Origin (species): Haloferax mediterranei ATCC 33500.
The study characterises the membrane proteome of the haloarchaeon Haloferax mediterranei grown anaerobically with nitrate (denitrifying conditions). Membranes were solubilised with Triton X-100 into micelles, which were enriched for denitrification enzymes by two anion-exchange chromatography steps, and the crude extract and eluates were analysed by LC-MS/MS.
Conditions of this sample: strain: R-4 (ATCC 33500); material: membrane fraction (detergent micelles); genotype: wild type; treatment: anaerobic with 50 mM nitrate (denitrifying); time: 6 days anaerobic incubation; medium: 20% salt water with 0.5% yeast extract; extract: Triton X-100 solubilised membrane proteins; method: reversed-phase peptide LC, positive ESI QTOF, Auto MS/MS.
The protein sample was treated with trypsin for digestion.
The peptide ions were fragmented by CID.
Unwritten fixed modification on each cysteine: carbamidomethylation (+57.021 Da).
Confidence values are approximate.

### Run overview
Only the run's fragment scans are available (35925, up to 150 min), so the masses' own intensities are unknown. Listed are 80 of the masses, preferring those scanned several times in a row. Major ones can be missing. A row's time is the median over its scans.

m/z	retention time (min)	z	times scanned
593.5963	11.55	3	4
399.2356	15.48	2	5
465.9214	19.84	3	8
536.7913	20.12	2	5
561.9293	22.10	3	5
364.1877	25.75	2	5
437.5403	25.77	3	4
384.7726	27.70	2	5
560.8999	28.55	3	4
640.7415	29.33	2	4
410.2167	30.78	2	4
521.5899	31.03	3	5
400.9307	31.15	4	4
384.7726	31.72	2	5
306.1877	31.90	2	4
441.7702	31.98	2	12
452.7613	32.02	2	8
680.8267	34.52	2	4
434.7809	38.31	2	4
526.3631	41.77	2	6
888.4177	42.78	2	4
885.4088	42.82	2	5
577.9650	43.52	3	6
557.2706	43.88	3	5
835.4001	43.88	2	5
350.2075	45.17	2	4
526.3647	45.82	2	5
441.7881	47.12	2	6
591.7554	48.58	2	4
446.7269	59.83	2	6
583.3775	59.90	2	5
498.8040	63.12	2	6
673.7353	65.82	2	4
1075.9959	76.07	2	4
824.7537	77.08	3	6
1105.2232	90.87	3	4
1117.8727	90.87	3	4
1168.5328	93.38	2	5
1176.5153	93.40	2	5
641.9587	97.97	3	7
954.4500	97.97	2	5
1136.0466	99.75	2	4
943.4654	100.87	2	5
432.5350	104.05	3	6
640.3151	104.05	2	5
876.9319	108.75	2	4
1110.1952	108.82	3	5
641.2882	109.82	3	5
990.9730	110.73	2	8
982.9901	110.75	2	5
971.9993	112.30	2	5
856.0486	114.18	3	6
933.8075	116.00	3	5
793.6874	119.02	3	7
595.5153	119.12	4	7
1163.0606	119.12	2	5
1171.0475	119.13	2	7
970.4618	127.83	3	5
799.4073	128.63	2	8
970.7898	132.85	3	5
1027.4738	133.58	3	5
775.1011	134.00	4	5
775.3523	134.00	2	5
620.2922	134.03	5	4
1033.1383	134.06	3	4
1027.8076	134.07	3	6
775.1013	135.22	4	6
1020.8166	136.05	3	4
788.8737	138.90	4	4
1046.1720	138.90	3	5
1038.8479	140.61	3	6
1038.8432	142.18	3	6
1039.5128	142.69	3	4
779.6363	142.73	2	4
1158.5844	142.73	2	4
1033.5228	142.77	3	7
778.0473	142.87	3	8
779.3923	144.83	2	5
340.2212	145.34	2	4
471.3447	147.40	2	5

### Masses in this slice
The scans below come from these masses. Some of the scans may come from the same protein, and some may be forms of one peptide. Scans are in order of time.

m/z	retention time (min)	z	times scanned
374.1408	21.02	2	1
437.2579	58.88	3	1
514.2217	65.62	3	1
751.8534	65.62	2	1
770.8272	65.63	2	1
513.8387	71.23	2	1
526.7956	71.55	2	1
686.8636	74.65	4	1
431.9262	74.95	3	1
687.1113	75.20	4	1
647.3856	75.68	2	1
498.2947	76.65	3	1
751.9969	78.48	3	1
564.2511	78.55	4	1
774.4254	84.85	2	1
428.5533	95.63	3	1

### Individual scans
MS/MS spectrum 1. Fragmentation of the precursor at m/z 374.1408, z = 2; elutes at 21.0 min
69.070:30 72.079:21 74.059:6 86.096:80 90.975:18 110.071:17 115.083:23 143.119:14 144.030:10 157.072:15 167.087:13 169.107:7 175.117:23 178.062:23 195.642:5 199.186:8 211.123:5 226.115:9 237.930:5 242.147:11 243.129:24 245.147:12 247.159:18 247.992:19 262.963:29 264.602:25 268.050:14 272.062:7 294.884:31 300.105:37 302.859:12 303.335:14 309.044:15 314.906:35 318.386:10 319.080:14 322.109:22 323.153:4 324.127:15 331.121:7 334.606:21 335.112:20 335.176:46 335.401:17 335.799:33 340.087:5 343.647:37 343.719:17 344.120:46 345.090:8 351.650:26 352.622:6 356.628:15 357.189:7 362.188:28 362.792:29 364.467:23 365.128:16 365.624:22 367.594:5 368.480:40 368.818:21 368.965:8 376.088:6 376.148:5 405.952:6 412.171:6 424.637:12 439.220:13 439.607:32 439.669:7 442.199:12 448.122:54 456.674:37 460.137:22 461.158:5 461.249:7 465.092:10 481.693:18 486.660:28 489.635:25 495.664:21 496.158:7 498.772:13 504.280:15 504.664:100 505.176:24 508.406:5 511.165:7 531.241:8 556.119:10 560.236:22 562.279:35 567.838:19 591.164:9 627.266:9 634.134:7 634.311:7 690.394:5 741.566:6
Likeliest peptide: not identified

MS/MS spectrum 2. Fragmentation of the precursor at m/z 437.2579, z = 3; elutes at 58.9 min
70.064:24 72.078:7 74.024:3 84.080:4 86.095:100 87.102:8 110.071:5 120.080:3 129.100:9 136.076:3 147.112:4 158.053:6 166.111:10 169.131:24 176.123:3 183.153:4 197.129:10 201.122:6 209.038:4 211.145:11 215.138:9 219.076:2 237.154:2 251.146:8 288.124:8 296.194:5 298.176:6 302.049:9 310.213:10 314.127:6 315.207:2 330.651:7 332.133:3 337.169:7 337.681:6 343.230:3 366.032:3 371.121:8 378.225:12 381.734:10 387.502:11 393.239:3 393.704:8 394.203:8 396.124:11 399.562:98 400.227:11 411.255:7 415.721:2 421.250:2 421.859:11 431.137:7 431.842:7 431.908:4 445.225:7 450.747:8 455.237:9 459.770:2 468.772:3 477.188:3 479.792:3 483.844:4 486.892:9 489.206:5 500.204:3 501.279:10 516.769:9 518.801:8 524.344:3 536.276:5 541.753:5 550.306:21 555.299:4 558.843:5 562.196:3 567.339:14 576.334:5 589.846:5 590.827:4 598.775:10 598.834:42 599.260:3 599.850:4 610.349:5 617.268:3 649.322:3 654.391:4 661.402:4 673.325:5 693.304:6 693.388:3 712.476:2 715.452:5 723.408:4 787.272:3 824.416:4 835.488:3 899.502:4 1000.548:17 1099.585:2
Likeliest peptide: LPVTLIHEM[Oxidation]IK
Confidence: 0.99
Interpreted peaks: L/I immonium at 86.095, y10^3+ at 399.562, y10^2+ at 598.834, P immonium at 70.064, y9^2+ at 550.306, y8 at 1000.548, b2 at 211.145, b3 at 310.213, y5^2+ at 337.169, b4 at 411.255, V immonium at 72.078, internal-PVT at 298.176, H immonium at 110.071, y5 at 673.325, y4 at 536.276, internal-PVTLIH at 661.402, y1 at 147.112, K-NH3 immonium at 84.080, y7 at 899.502, y3-CH4SO at 343.230, b5 at 524.344

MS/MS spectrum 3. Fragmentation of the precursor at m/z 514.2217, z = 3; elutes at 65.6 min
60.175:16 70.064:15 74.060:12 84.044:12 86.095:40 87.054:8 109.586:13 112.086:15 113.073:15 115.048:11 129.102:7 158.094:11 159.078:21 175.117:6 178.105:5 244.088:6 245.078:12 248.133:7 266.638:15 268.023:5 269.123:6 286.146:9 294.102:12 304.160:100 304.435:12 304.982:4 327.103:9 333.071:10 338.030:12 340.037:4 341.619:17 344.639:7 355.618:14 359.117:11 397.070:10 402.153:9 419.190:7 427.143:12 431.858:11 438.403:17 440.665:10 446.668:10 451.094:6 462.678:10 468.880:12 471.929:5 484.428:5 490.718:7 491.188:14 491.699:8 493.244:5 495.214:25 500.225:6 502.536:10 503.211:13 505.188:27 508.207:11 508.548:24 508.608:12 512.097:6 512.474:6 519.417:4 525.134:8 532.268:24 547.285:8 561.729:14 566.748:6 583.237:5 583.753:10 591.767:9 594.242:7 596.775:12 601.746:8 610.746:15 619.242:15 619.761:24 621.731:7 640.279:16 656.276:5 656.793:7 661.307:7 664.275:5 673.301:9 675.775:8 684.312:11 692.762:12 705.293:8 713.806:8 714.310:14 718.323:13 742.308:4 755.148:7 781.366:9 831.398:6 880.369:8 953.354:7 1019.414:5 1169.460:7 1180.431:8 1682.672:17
Likeliest peptide: GGDELAELGELDER plus a calcium ion in place of two protons (+37.947 Da), site not determined
Confidence: 0.90
Interpreted peaks: y2 at 304.160, L/I immonium at 86.095, y4 at 532.268, p-NH3^3+ at 508.548, R-NH3 immonium at 112.086, y4^2+ at 266.638, y8-NH3^2+ at 491.188, y6 at 718.323, E-H2O immonium at 84.044, p-H2O^3+ at 508.207, y1-NH3 at 158.094, b4 at 359.117, b2 at 115.048, y3-NH3 at 402.153, y2-H2O at 286.146, y10^2+ at 591.767, a2 at 87.054, y12-NH3^2+ at 705.293, y12^2+ at 713.806, y5 at 661.307, y3 at 419.190, y1 at 175.117, y11^2+ at 656.276, y13^2+ at 742.308

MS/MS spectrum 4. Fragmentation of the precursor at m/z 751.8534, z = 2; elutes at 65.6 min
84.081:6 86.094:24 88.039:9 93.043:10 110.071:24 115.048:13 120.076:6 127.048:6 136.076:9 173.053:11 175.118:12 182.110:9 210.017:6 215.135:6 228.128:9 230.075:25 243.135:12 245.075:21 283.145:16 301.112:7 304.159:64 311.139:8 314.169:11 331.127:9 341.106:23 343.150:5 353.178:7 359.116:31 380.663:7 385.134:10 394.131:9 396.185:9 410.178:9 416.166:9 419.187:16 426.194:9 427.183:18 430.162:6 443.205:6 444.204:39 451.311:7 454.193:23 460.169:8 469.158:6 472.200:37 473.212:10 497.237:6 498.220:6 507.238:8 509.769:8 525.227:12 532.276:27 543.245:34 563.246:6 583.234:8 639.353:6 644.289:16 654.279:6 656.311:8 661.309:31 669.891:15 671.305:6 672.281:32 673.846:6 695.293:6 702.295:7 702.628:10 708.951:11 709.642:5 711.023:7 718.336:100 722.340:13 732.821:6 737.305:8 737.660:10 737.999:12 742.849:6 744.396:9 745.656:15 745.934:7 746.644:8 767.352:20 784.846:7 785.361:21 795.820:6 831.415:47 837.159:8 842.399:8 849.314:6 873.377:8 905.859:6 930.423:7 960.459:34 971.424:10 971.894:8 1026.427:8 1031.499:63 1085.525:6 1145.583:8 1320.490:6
Relative to scan 3, this peptide measures about 37.95 Da lighter. The peaks in common include that scan's b2, b4, y1, y2, y3, y4, y5 and y6.
Likeliest peptide: GGDELAELGELDER
Confidence: 0.99
Interpreted peaks: y6 at 718.336, y2 at 304.159, y9 at 1031.499, y7 at 831.415, a5 at 444.204, b5 at 472.200, b6 at 543.245, y8 at 960.459, b7 at 672.281, b4 at 359.116, y5 at 661.309, y4 at 532.276, b3 at 230.075, L/I immonium at 86.094, b4-H2O at 341.106, b5-H2O at 454.193, internal-DE at 245.075, b8 at 785.361, b8-H2O at 767.352, y5-NH3 at 644.289, y3 at 419.187, b2 at 115.048, b6-H2O at 525.227, y1 at 175.118, internal-EL at 243.135, internal-ELA at 314.169, b10 at 971.424, D immonium at 88.039, b9 at 842.399, y9-H2O^2+ at 507.238, b7-H2O at 654.279, p-H2O^2+ at 742.849

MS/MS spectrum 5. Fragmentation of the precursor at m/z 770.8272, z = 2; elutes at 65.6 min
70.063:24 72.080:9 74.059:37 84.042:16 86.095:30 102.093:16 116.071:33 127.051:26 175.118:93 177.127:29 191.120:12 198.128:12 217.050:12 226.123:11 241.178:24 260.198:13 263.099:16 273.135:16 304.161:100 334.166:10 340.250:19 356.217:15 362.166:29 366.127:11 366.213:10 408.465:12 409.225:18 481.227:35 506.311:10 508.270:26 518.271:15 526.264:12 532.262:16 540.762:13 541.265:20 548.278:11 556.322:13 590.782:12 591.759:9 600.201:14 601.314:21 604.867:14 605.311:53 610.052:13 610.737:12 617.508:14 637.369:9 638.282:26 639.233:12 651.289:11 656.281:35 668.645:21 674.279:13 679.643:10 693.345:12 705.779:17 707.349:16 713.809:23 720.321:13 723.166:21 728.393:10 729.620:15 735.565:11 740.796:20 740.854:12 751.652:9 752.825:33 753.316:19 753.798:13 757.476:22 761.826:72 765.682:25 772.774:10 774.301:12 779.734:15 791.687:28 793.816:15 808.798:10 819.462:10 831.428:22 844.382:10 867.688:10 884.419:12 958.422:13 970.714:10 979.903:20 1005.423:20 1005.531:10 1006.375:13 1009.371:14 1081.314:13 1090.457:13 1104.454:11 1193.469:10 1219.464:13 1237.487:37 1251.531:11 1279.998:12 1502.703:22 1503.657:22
Likeliest peptide: not identified

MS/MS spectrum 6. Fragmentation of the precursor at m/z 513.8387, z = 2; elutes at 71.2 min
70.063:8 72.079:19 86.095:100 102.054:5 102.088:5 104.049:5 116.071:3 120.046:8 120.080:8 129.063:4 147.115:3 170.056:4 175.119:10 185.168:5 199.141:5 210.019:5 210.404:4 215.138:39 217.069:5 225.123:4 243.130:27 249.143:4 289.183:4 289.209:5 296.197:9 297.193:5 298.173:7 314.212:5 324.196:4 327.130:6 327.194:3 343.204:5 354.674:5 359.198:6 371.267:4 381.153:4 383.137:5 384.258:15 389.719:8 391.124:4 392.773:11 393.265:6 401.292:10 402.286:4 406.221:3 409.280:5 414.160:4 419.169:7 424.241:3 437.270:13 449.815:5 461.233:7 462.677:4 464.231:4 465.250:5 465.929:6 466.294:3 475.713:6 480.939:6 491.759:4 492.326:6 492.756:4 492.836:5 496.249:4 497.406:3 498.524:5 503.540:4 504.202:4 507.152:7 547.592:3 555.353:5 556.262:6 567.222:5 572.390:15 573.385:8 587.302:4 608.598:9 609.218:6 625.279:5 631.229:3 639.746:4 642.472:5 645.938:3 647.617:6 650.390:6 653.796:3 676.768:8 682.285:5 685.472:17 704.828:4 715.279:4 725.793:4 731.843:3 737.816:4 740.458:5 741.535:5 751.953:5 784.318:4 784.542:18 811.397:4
Likeliest peptide: EIVIK[Carbamyl]IIR
Confidence: 0.90
Interpreted peaks: L/I immonium at 86.095, a2 at 215.138, y6 at 784.542, y5 at 685.472, y4 at 572.390, y3-NH3 at 384.258, y6^2+ at 392.773, y3 at 401.292, y1 at 175.119, a1 at 102.054, a3 at 314.212, b3-H2O at 324.196, b2-H2O at 225.123

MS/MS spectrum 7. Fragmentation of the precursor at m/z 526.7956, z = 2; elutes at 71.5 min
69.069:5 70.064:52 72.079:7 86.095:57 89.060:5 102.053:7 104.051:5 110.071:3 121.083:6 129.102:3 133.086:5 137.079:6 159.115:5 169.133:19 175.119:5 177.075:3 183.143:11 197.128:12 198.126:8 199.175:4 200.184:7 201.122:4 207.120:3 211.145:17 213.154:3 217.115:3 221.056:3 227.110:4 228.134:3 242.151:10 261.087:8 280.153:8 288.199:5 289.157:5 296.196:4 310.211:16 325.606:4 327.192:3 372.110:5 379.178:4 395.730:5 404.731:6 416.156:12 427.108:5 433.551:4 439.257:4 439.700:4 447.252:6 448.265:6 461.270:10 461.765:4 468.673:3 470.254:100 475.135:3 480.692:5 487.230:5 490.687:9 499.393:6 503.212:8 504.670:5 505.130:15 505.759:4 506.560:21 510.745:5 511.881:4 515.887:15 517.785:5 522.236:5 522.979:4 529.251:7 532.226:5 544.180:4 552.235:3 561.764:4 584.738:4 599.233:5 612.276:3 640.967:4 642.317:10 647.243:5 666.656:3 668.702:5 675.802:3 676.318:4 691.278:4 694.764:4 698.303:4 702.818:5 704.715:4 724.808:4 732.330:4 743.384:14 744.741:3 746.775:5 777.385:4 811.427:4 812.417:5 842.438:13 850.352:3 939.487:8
Against scan 2, this peptide measures about 257.18 Da lighter. Shared peaks include that scan's b2 and b3. Moved by the same mass, divided by the ion's charge: scan 2's y5 to 416.156 (y3 here), y7 to 642.317 (y5 here), y8 to 743.384 (y6 here), y10^2+ to 470.254 (y8^2+ here).
Likeliest peptide: LPVTLIHEM
Confidence: 0.99
Interpreted peaks: y8^2+ at 470.254, L/I immonium at 86.095, P immonium at 70.064, internal-PV-CO at 169.133, b2 at 211.145, b3 at 310.211, y6 at 743.384, y7 at 842.438, internal-PV at 197.128, y3 at 416.156, y5 at 642.317, y8 at 939.487, y2-H2O at 261.087, E immonium at 102.053, V immonium at 72.079, y4 at 529.251, p-H2O^2+ at 517.785, M immonium at 104.051, internal-VT at 201.122, H immonium at 110.071

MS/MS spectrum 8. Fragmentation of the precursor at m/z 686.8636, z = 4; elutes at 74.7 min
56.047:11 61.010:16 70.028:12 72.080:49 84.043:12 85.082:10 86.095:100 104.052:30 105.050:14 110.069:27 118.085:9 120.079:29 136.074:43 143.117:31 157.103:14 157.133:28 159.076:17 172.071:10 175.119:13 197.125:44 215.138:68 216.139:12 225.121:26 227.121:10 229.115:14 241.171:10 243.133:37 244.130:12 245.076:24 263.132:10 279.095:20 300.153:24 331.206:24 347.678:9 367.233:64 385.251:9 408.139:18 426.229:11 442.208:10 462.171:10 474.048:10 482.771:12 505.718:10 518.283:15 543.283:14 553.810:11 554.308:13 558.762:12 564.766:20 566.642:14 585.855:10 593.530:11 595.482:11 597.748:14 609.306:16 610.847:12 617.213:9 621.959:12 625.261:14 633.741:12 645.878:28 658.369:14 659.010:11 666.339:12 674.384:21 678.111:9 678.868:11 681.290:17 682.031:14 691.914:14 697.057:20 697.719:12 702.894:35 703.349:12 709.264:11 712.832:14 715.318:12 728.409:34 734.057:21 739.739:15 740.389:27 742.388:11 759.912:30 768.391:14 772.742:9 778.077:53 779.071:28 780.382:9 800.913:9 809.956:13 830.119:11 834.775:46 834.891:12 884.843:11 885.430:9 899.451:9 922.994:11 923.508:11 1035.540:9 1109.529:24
Likeliest peptide: ELGIDEDKLNVNGGAIALGHPLGASGAR
Confidence: 0.99
Interpreted peaks: L/I immonium at 86.095, a2 at 215.138, y24^3+ at 778.077, V immonium at 72.080, y26^3+ at 834.775, b2 at 243.133, y16^2+ at 702.894, y8 at 728.409, y17^2+ at 759.912, y14^2+ at 645.878, H immonium at 110.069, b2-H2O at 225.121, b10-H2O at 1109.529, b3 at 300.153, y15^2+ at 674.384, y11^2+ at 518.283, y23^3+ at 739.739, y21^3+ at 658.369, y12^2+ isotope at 554.308, y1 at 175.119, E-H2O immonium at 84.043, a2 isotope at 216.139, y20^2+ at 922.994, y12^2+ at 553.810, b8-NH3^2+ at 442.208

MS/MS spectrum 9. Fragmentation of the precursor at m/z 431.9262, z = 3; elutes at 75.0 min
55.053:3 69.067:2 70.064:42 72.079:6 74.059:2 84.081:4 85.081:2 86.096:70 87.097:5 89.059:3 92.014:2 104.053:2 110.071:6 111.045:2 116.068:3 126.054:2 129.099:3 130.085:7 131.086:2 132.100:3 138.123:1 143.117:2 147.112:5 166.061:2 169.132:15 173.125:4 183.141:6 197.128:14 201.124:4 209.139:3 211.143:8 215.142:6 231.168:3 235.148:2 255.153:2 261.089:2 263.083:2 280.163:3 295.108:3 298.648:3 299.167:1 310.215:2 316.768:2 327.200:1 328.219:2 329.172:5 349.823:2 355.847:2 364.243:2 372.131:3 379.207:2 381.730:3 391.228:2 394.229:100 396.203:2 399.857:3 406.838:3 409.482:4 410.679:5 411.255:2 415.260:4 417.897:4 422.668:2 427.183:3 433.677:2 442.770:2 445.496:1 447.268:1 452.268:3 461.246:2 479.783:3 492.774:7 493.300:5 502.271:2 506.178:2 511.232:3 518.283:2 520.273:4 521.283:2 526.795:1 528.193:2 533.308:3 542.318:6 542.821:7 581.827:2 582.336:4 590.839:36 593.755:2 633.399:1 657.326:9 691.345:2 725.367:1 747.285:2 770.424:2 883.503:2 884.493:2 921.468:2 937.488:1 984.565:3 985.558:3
Compared with scan 2, the neutral mass is about 16.00 Da lighter. Recurring here: scan 2's b2, b3, b4 and y1. Shifted by that mass, divided by the ion's charge: that scan's y4 to 520.273, y5 to 657.326, y5^2+ to 329.172, y7 to 883.503, y8 to 984.565.
Likeliest peptide: LPVTLIHEMIK
Confidence: 0.99
Interpreted peaks: y10^3+ at 394.229, L/I immonium at 86.096, P immonium at 70.064, y10^2+ at 590.839, internal-PV-CO at 169.132, internal-PV at 197.128, y5 at 657.326, b2 at 211.143, y1-NH3 at 130.085, y8^2+ at 492.774, y9^2+ isotope at 542.821, H immonium at 110.071, V immonium at 72.079, y9^2+ at 542.318, y1 at 147.112, y5^2+ at 329.172, K-NH3 immonium at 84.081, y10-NH3^2+ at 582.336, internal-VT at 201.124, y4 at 520.273, y9-H2O^2+ at 533.308, b8^2+ at 452.268, y8 at 984.565, internal-IHEM at 511.232, M immonium at 104.053, y10-H2O^2+ at 581.827, y7 at 883.503, y6 at 770.424, b4 at 411.255, y4-H2O at 502.271, internal-TLI at 328.219, internal-EM at 261.089, b3 at 310.215, T immonium at 74.059

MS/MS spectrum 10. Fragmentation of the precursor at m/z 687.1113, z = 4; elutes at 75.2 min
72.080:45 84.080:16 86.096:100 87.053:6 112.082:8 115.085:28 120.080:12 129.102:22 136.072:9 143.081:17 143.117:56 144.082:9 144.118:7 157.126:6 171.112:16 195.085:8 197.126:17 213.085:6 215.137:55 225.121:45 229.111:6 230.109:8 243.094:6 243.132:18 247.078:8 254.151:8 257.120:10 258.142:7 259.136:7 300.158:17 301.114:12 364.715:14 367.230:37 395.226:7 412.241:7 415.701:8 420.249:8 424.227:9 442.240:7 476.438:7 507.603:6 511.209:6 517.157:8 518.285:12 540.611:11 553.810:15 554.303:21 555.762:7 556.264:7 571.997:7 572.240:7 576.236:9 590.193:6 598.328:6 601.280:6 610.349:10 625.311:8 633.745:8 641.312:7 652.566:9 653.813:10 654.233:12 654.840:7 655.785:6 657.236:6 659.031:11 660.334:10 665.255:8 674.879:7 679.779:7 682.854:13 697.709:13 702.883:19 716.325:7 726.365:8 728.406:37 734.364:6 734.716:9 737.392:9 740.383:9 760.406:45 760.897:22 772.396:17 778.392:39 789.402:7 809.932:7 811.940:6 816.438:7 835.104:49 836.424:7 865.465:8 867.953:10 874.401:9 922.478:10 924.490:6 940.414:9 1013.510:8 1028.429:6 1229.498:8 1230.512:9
Compared with scan 8, this peptide measures about 0.99 Da heavier. Recurring here: scan 8's b2, b3, y8, y11^2+, y12^2+ and y16^2+. Moved by the same mass, divided by the ion's charge: scan 8's y17^2+ to 760.406, y24^3+ to 778.392, y26^3+ to 835.104.
Likeliest peptide: ELGIDEDKLNVN[Deamidated]GGAIALGHPLGASGAR
Confidence: 0.90
Interpreted peaks: L/I immonium at 86.096, internal-LG-CO at 143.117, a2 at 215.137, y26^3+ at 835.104, b2-H2O at 225.121, y17^2+ at 760.406, V immonium at 72.080, y24^3+ at 778.392, y8 at 728.406, y16^2+ at 702.883, b2 at 243.132, b3 at 300.158, internal-LG at 171.112, K-NH3 immonium at 84.080, y12^2+ at 553.810, p-NH3^4+ at 682.854, y11^2+ at 518.285, internal-N[Deamidated]GGA at 301.114, y10 at 922.478, y13^2+ at 610.349, y9-H2O^2+ at 424.227, internal-GH at 195.085, b9 at 1013.510, y9 at 865.465, internal-LG-CO isotope at 144.118, y18^2+ at 809.932, b10-NH3^2+ isotope at 556.264, b10-NH3^2+ at 555.762, b4-H2O at 395.226

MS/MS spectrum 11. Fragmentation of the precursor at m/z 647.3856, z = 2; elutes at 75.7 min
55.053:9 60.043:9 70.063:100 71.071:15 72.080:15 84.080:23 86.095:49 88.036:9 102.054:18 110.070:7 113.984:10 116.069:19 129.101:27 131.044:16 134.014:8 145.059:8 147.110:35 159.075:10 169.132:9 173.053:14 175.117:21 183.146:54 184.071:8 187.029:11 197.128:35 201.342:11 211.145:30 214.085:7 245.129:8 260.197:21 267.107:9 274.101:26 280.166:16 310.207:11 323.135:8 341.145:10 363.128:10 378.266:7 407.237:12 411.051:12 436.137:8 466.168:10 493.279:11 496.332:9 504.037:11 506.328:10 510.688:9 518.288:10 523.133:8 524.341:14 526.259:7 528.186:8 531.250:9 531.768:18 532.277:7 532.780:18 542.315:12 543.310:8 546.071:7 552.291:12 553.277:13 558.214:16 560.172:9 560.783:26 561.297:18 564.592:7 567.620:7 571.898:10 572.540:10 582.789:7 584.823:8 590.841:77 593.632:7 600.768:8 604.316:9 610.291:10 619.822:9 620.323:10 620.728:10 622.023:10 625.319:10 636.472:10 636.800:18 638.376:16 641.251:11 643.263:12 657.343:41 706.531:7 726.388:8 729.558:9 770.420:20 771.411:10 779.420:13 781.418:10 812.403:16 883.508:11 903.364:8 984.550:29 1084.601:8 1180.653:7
Same neutral mass as scan 9, in a different charge state. Recurring here: that scan's b2, b3, y1, y6, y7, y8, y9^2+ and y10^2+.
Likeliest peptide: LPVTLIHEMIK
Confidence: 0.99
Interpreted peaks: P immonium at 70.063, y10^2+ at 590.841, a2 at 183.146, L/I immonium at 86.095, y5 at 657.343, y1 at 147.110, b2 at 211.145, y8 at 984.550, y1-H2O at 129.101, K-NH3 immonium at 84.080, y2 at 260.197, y6 at 770.420, E immonium at 102.054, p-H2O^2+ at 638.376, V immonium at 72.080, b5 at 524.341, y9^2+ at 542.315, y7 at 883.508, internal-LIHE at 493.279, b3 at 310.207, b5-H2O at 506.328, y10 at 1180.653, H immonium at 110.070

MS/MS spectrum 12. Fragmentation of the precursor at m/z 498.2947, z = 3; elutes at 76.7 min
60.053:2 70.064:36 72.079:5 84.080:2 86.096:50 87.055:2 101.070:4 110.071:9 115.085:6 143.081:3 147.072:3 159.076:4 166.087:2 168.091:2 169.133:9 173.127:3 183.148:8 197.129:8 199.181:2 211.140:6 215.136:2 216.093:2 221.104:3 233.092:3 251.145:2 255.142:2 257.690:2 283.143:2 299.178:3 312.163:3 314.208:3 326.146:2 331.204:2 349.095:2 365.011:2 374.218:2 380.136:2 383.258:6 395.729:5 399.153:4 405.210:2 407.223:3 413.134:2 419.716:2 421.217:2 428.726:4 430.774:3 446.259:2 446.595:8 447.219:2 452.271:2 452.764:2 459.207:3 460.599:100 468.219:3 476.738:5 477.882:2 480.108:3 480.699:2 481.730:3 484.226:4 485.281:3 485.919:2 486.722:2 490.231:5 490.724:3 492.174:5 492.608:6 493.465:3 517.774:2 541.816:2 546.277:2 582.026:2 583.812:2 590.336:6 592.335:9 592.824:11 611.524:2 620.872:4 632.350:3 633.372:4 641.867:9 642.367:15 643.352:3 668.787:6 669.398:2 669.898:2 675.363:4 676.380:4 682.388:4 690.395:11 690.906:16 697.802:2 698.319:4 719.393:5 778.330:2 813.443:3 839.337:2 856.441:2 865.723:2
Likeliest peptide: LPVTLIHEMIK[Carbamyl]R
Confidence: 0.45
Other possibilities: other 0.55
Interpreted peaks: y11^3+ at 460.599, L/I immonium at 86.096, P immonium at 70.064, y11^2+ at 690.395, y9^2+ at 592.335, y10^2+ at 641.867, H immonium at 110.071, a2 at 183.148, b2 at 211.140, y4 at 590.336, V immonium at 72.079, y5 at 719.393, y6^2+ at 428.726, internal-VTL at 314.208, b8^2+ at 452.271, y6-H2O^2+ at 419.716, y6 at 856.441, y9-NH3^2+ at 583.812, y8^2+ at 541.816

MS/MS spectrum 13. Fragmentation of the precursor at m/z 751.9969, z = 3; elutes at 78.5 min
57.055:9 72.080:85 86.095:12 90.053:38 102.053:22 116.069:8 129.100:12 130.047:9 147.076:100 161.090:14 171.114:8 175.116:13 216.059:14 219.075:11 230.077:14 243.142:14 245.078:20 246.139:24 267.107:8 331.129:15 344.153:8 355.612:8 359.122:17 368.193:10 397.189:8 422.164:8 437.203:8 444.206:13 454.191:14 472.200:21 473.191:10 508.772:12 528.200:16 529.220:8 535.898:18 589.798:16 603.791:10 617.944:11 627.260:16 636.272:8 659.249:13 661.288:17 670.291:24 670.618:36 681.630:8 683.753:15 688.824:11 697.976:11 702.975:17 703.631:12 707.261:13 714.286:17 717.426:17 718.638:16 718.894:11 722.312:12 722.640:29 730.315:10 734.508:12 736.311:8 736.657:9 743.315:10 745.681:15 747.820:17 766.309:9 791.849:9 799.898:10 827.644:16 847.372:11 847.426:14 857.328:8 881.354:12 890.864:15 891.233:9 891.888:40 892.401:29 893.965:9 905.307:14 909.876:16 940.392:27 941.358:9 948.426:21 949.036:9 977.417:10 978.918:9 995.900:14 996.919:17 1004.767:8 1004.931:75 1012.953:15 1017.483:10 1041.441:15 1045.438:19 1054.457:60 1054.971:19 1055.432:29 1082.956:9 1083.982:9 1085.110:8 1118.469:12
Against scan 3, the neutral mass is about 713.33 Da heavier. Recurring here: that scan's b4. Moved by the same mass, divided by the ion's charge: that scan's y10^2+ to 948.426 (y17^2+ here), y11^2+ to 1012.953 (y18^2+ here).
Likeliest peptide: GGDELAELGELDEREEVEVGA plus a calcium ion in place of two protons (+37.947 Da), site not determined
Confidence: 0.90
Interpreted peaks: y2 at 147.076, V immonium at 72.080, b18^2+ at 1004.931, b19^2+ at 1054.457, y16^2+ at 891.888, y9 at 1055.432, b17^2+ at 940.392, b5 at 472.200, y17^2+ at 948.426, b19-H2O^2+ at 1045.438, b4 at 359.122, b16^2+ at 890.864, y18^2+ at 1012.953, b3 at 230.077, b5-H2O at 454.191, b18-H2O^2+ at 995.900, a5 at 444.206, L/I immonium at 86.095, y15-H2O^2+ at 847.372, y14^2+ at 791.849, b20^2+ at 1082.956

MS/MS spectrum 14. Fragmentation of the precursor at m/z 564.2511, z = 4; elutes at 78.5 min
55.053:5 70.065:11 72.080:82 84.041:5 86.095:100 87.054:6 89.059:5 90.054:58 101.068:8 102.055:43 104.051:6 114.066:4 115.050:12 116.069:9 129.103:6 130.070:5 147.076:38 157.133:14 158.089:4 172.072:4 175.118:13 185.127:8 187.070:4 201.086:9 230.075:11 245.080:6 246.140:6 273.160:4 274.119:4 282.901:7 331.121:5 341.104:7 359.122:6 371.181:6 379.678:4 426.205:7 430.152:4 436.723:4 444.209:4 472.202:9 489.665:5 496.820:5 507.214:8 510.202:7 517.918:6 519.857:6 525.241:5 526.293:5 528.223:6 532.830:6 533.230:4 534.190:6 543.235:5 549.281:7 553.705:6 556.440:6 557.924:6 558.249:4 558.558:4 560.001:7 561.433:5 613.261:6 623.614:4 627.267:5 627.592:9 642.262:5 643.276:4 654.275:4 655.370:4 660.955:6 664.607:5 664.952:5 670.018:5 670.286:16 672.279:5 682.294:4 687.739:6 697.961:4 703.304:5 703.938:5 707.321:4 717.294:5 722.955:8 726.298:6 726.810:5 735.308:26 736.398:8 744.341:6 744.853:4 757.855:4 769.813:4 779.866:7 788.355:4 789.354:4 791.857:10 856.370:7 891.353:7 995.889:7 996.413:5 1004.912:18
Same neutral mass as scan 13, in a different charge state and at about the same time. A modification may sit on another residue here, which would move the fragments between the two sites. The peaks in common include that scan's b3, b4, b5, b18^2+, y2 and y14^2+.
Likeliest peptide: GGDELAELGELDEREEVEVGA with a potassium ion in place of a proton (+37.956 Da); the site is not settled
Confidence: 0.90
Interpreted peaks: L/I immonium at 86.095, V immonium at 72.080, y1 at 90.054, E immonium at 102.055, y2 at 147.076, y13^2+ at 735.308, b18^2+ at 1004.912, internal-LA-CO at 157.133, b2 at 115.050, b3 at 230.075, y14^2+ at 791.857, internal-AE at 201.086, b5 at 472.202, internal-LA at 185.127, p-NH3^4+ at 560.001, y15^2+ at 856.370, b4-H2O at 341.104, y13-H2O^2+ at 726.298, b4 at 359.122, y3 at 246.140, a2 at 87.054, y9^2+ at 528.223, b7 at 672.279, a4 at 331.121, y13-NH3^2+ at 726.810, b18-NH3^2+ at 996.413, b6-H2O at 525.241, b6 at 543.235, b7-H2O at 654.275, internal-GE at 187.070, a5 at 444.209

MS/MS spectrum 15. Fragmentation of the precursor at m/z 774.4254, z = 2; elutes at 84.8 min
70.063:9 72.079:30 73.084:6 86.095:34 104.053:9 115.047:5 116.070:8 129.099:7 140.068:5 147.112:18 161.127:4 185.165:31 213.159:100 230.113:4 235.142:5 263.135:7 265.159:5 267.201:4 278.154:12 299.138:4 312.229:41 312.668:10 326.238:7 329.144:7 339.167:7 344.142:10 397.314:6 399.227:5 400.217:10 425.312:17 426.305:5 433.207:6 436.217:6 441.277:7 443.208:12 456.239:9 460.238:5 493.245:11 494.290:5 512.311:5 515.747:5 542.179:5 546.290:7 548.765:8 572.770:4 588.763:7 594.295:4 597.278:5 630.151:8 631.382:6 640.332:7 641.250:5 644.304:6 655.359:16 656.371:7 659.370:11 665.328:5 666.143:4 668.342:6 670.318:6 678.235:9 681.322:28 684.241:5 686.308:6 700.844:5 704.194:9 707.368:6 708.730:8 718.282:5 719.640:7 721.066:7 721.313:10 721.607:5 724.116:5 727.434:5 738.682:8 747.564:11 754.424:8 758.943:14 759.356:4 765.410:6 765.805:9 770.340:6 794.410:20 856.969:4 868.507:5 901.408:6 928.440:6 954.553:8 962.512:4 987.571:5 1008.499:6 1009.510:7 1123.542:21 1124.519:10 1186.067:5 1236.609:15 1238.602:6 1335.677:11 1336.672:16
Likeliest peptide: VLVLDDVLSTGGTMK
Confidence: 0.99
Interpreted peaks: b2 at 213.159, b3 at 312.229, L/I immonium at 86.095, a2 at 185.165, V immonium at 72.079, y7 at 681.322, y11 at 1123.542, y8 at 794.410, y1 at 147.112, b4 at 425.312, y13 isotope at 1336.672, b6 at 655.359, y12 at 1236.609, y2 at 278.154, y5 at 493.245, y13 at 1335.677, internal-LDD at 344.142, M immonium at 104.053, b7 at 754.424, b9 at 954.553, y10 isotope at 1009.510, y13^2+ at 668.342, y10 at 1008.499, a4 at 397.314, y4 at 436.217, V immonium isotope at 73.084, p-H2O^2+ at 765.410, y6 at 594.295

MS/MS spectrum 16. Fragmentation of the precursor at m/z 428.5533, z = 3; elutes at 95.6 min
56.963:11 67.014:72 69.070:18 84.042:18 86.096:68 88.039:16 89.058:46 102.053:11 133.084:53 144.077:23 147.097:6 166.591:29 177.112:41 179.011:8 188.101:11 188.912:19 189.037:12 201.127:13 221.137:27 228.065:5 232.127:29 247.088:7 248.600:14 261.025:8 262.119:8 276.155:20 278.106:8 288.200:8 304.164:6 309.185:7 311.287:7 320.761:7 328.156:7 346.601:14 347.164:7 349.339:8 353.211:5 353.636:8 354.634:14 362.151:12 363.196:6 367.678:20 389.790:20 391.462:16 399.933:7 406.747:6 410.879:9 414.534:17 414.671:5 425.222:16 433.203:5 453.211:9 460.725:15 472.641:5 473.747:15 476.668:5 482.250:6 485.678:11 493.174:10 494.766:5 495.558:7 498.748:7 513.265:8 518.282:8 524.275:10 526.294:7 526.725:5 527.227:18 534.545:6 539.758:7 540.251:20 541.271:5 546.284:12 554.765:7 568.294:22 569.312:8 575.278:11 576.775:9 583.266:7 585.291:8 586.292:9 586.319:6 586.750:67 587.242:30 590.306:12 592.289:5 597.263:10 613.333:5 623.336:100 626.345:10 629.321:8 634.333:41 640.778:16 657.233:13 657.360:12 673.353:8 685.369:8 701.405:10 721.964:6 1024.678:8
Likeliest peptide: unassigned

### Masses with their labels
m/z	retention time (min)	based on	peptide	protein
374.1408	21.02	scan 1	unknown	-
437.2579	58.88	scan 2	LPVTLIHEM[Oxidation]IK	paaJ
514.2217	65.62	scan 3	GGDELAELGELDER and a calcium ion in place of two protons (+37.947 Da), position not fixed by the fragments	Uncharacterized protein (I3R888)
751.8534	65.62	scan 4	GGDELAELGELDER	Uncharacterized protein (I3R888)
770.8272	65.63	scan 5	unknown	-
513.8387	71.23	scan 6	EIVIK[Carbamyl]IIR	apt2
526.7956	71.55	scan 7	LPVTLIHEM	paaJ
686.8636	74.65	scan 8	ELGIDEDKLNVNGGAIALGHPLGASGAR	paaJ
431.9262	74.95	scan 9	LPVTLIHEMIK	paaJ
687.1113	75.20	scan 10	ELGIDEDKLNVN[Deamidated]GGAIALGHPLGASGAR	paaJ
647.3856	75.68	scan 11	LPVTLIHEMIK	paaJ
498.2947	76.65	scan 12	LPVTLIHEMIK[Carbamyl]R (only a guess)	paaJ, if the peptide is right
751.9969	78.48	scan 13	GGDELAELGELDEREEVEVGA and a calcium ion in place of two protons (+37.947 Da), position not fixed by the fragments	Uncharacterized protein (I3R888)
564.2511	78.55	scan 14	GGDELAELGELDEREEVEVGA with a potassium ion in place of a proton (+37.956 Da) (unlocalised)	Uncharacterized protein (I3R888)
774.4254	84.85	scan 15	VLVLDDVLSTGGTMK	apt2
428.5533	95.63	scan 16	unknown	-

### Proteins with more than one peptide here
- Scans 2, 7, 8, 9, 10 and 11: 3 peptides of acetyl-CoA C-acyltransferase (paaJ, I3R638). These scans cover residues 315-353 of its 377 residues. Scan 12 may belong here too.
- Scans 3, 4, 13 and 14: 2 peptides of Uncharacterized protein (HFX_2772, I3R888). These scans cover residues 82-102 of its 102 residues.
- Scans 6 and 15: 2 peptides of HGPRTase-like protein (apt2, I3R3H9). These scans cover residues 40-47 and 117-131 of its 188 residues.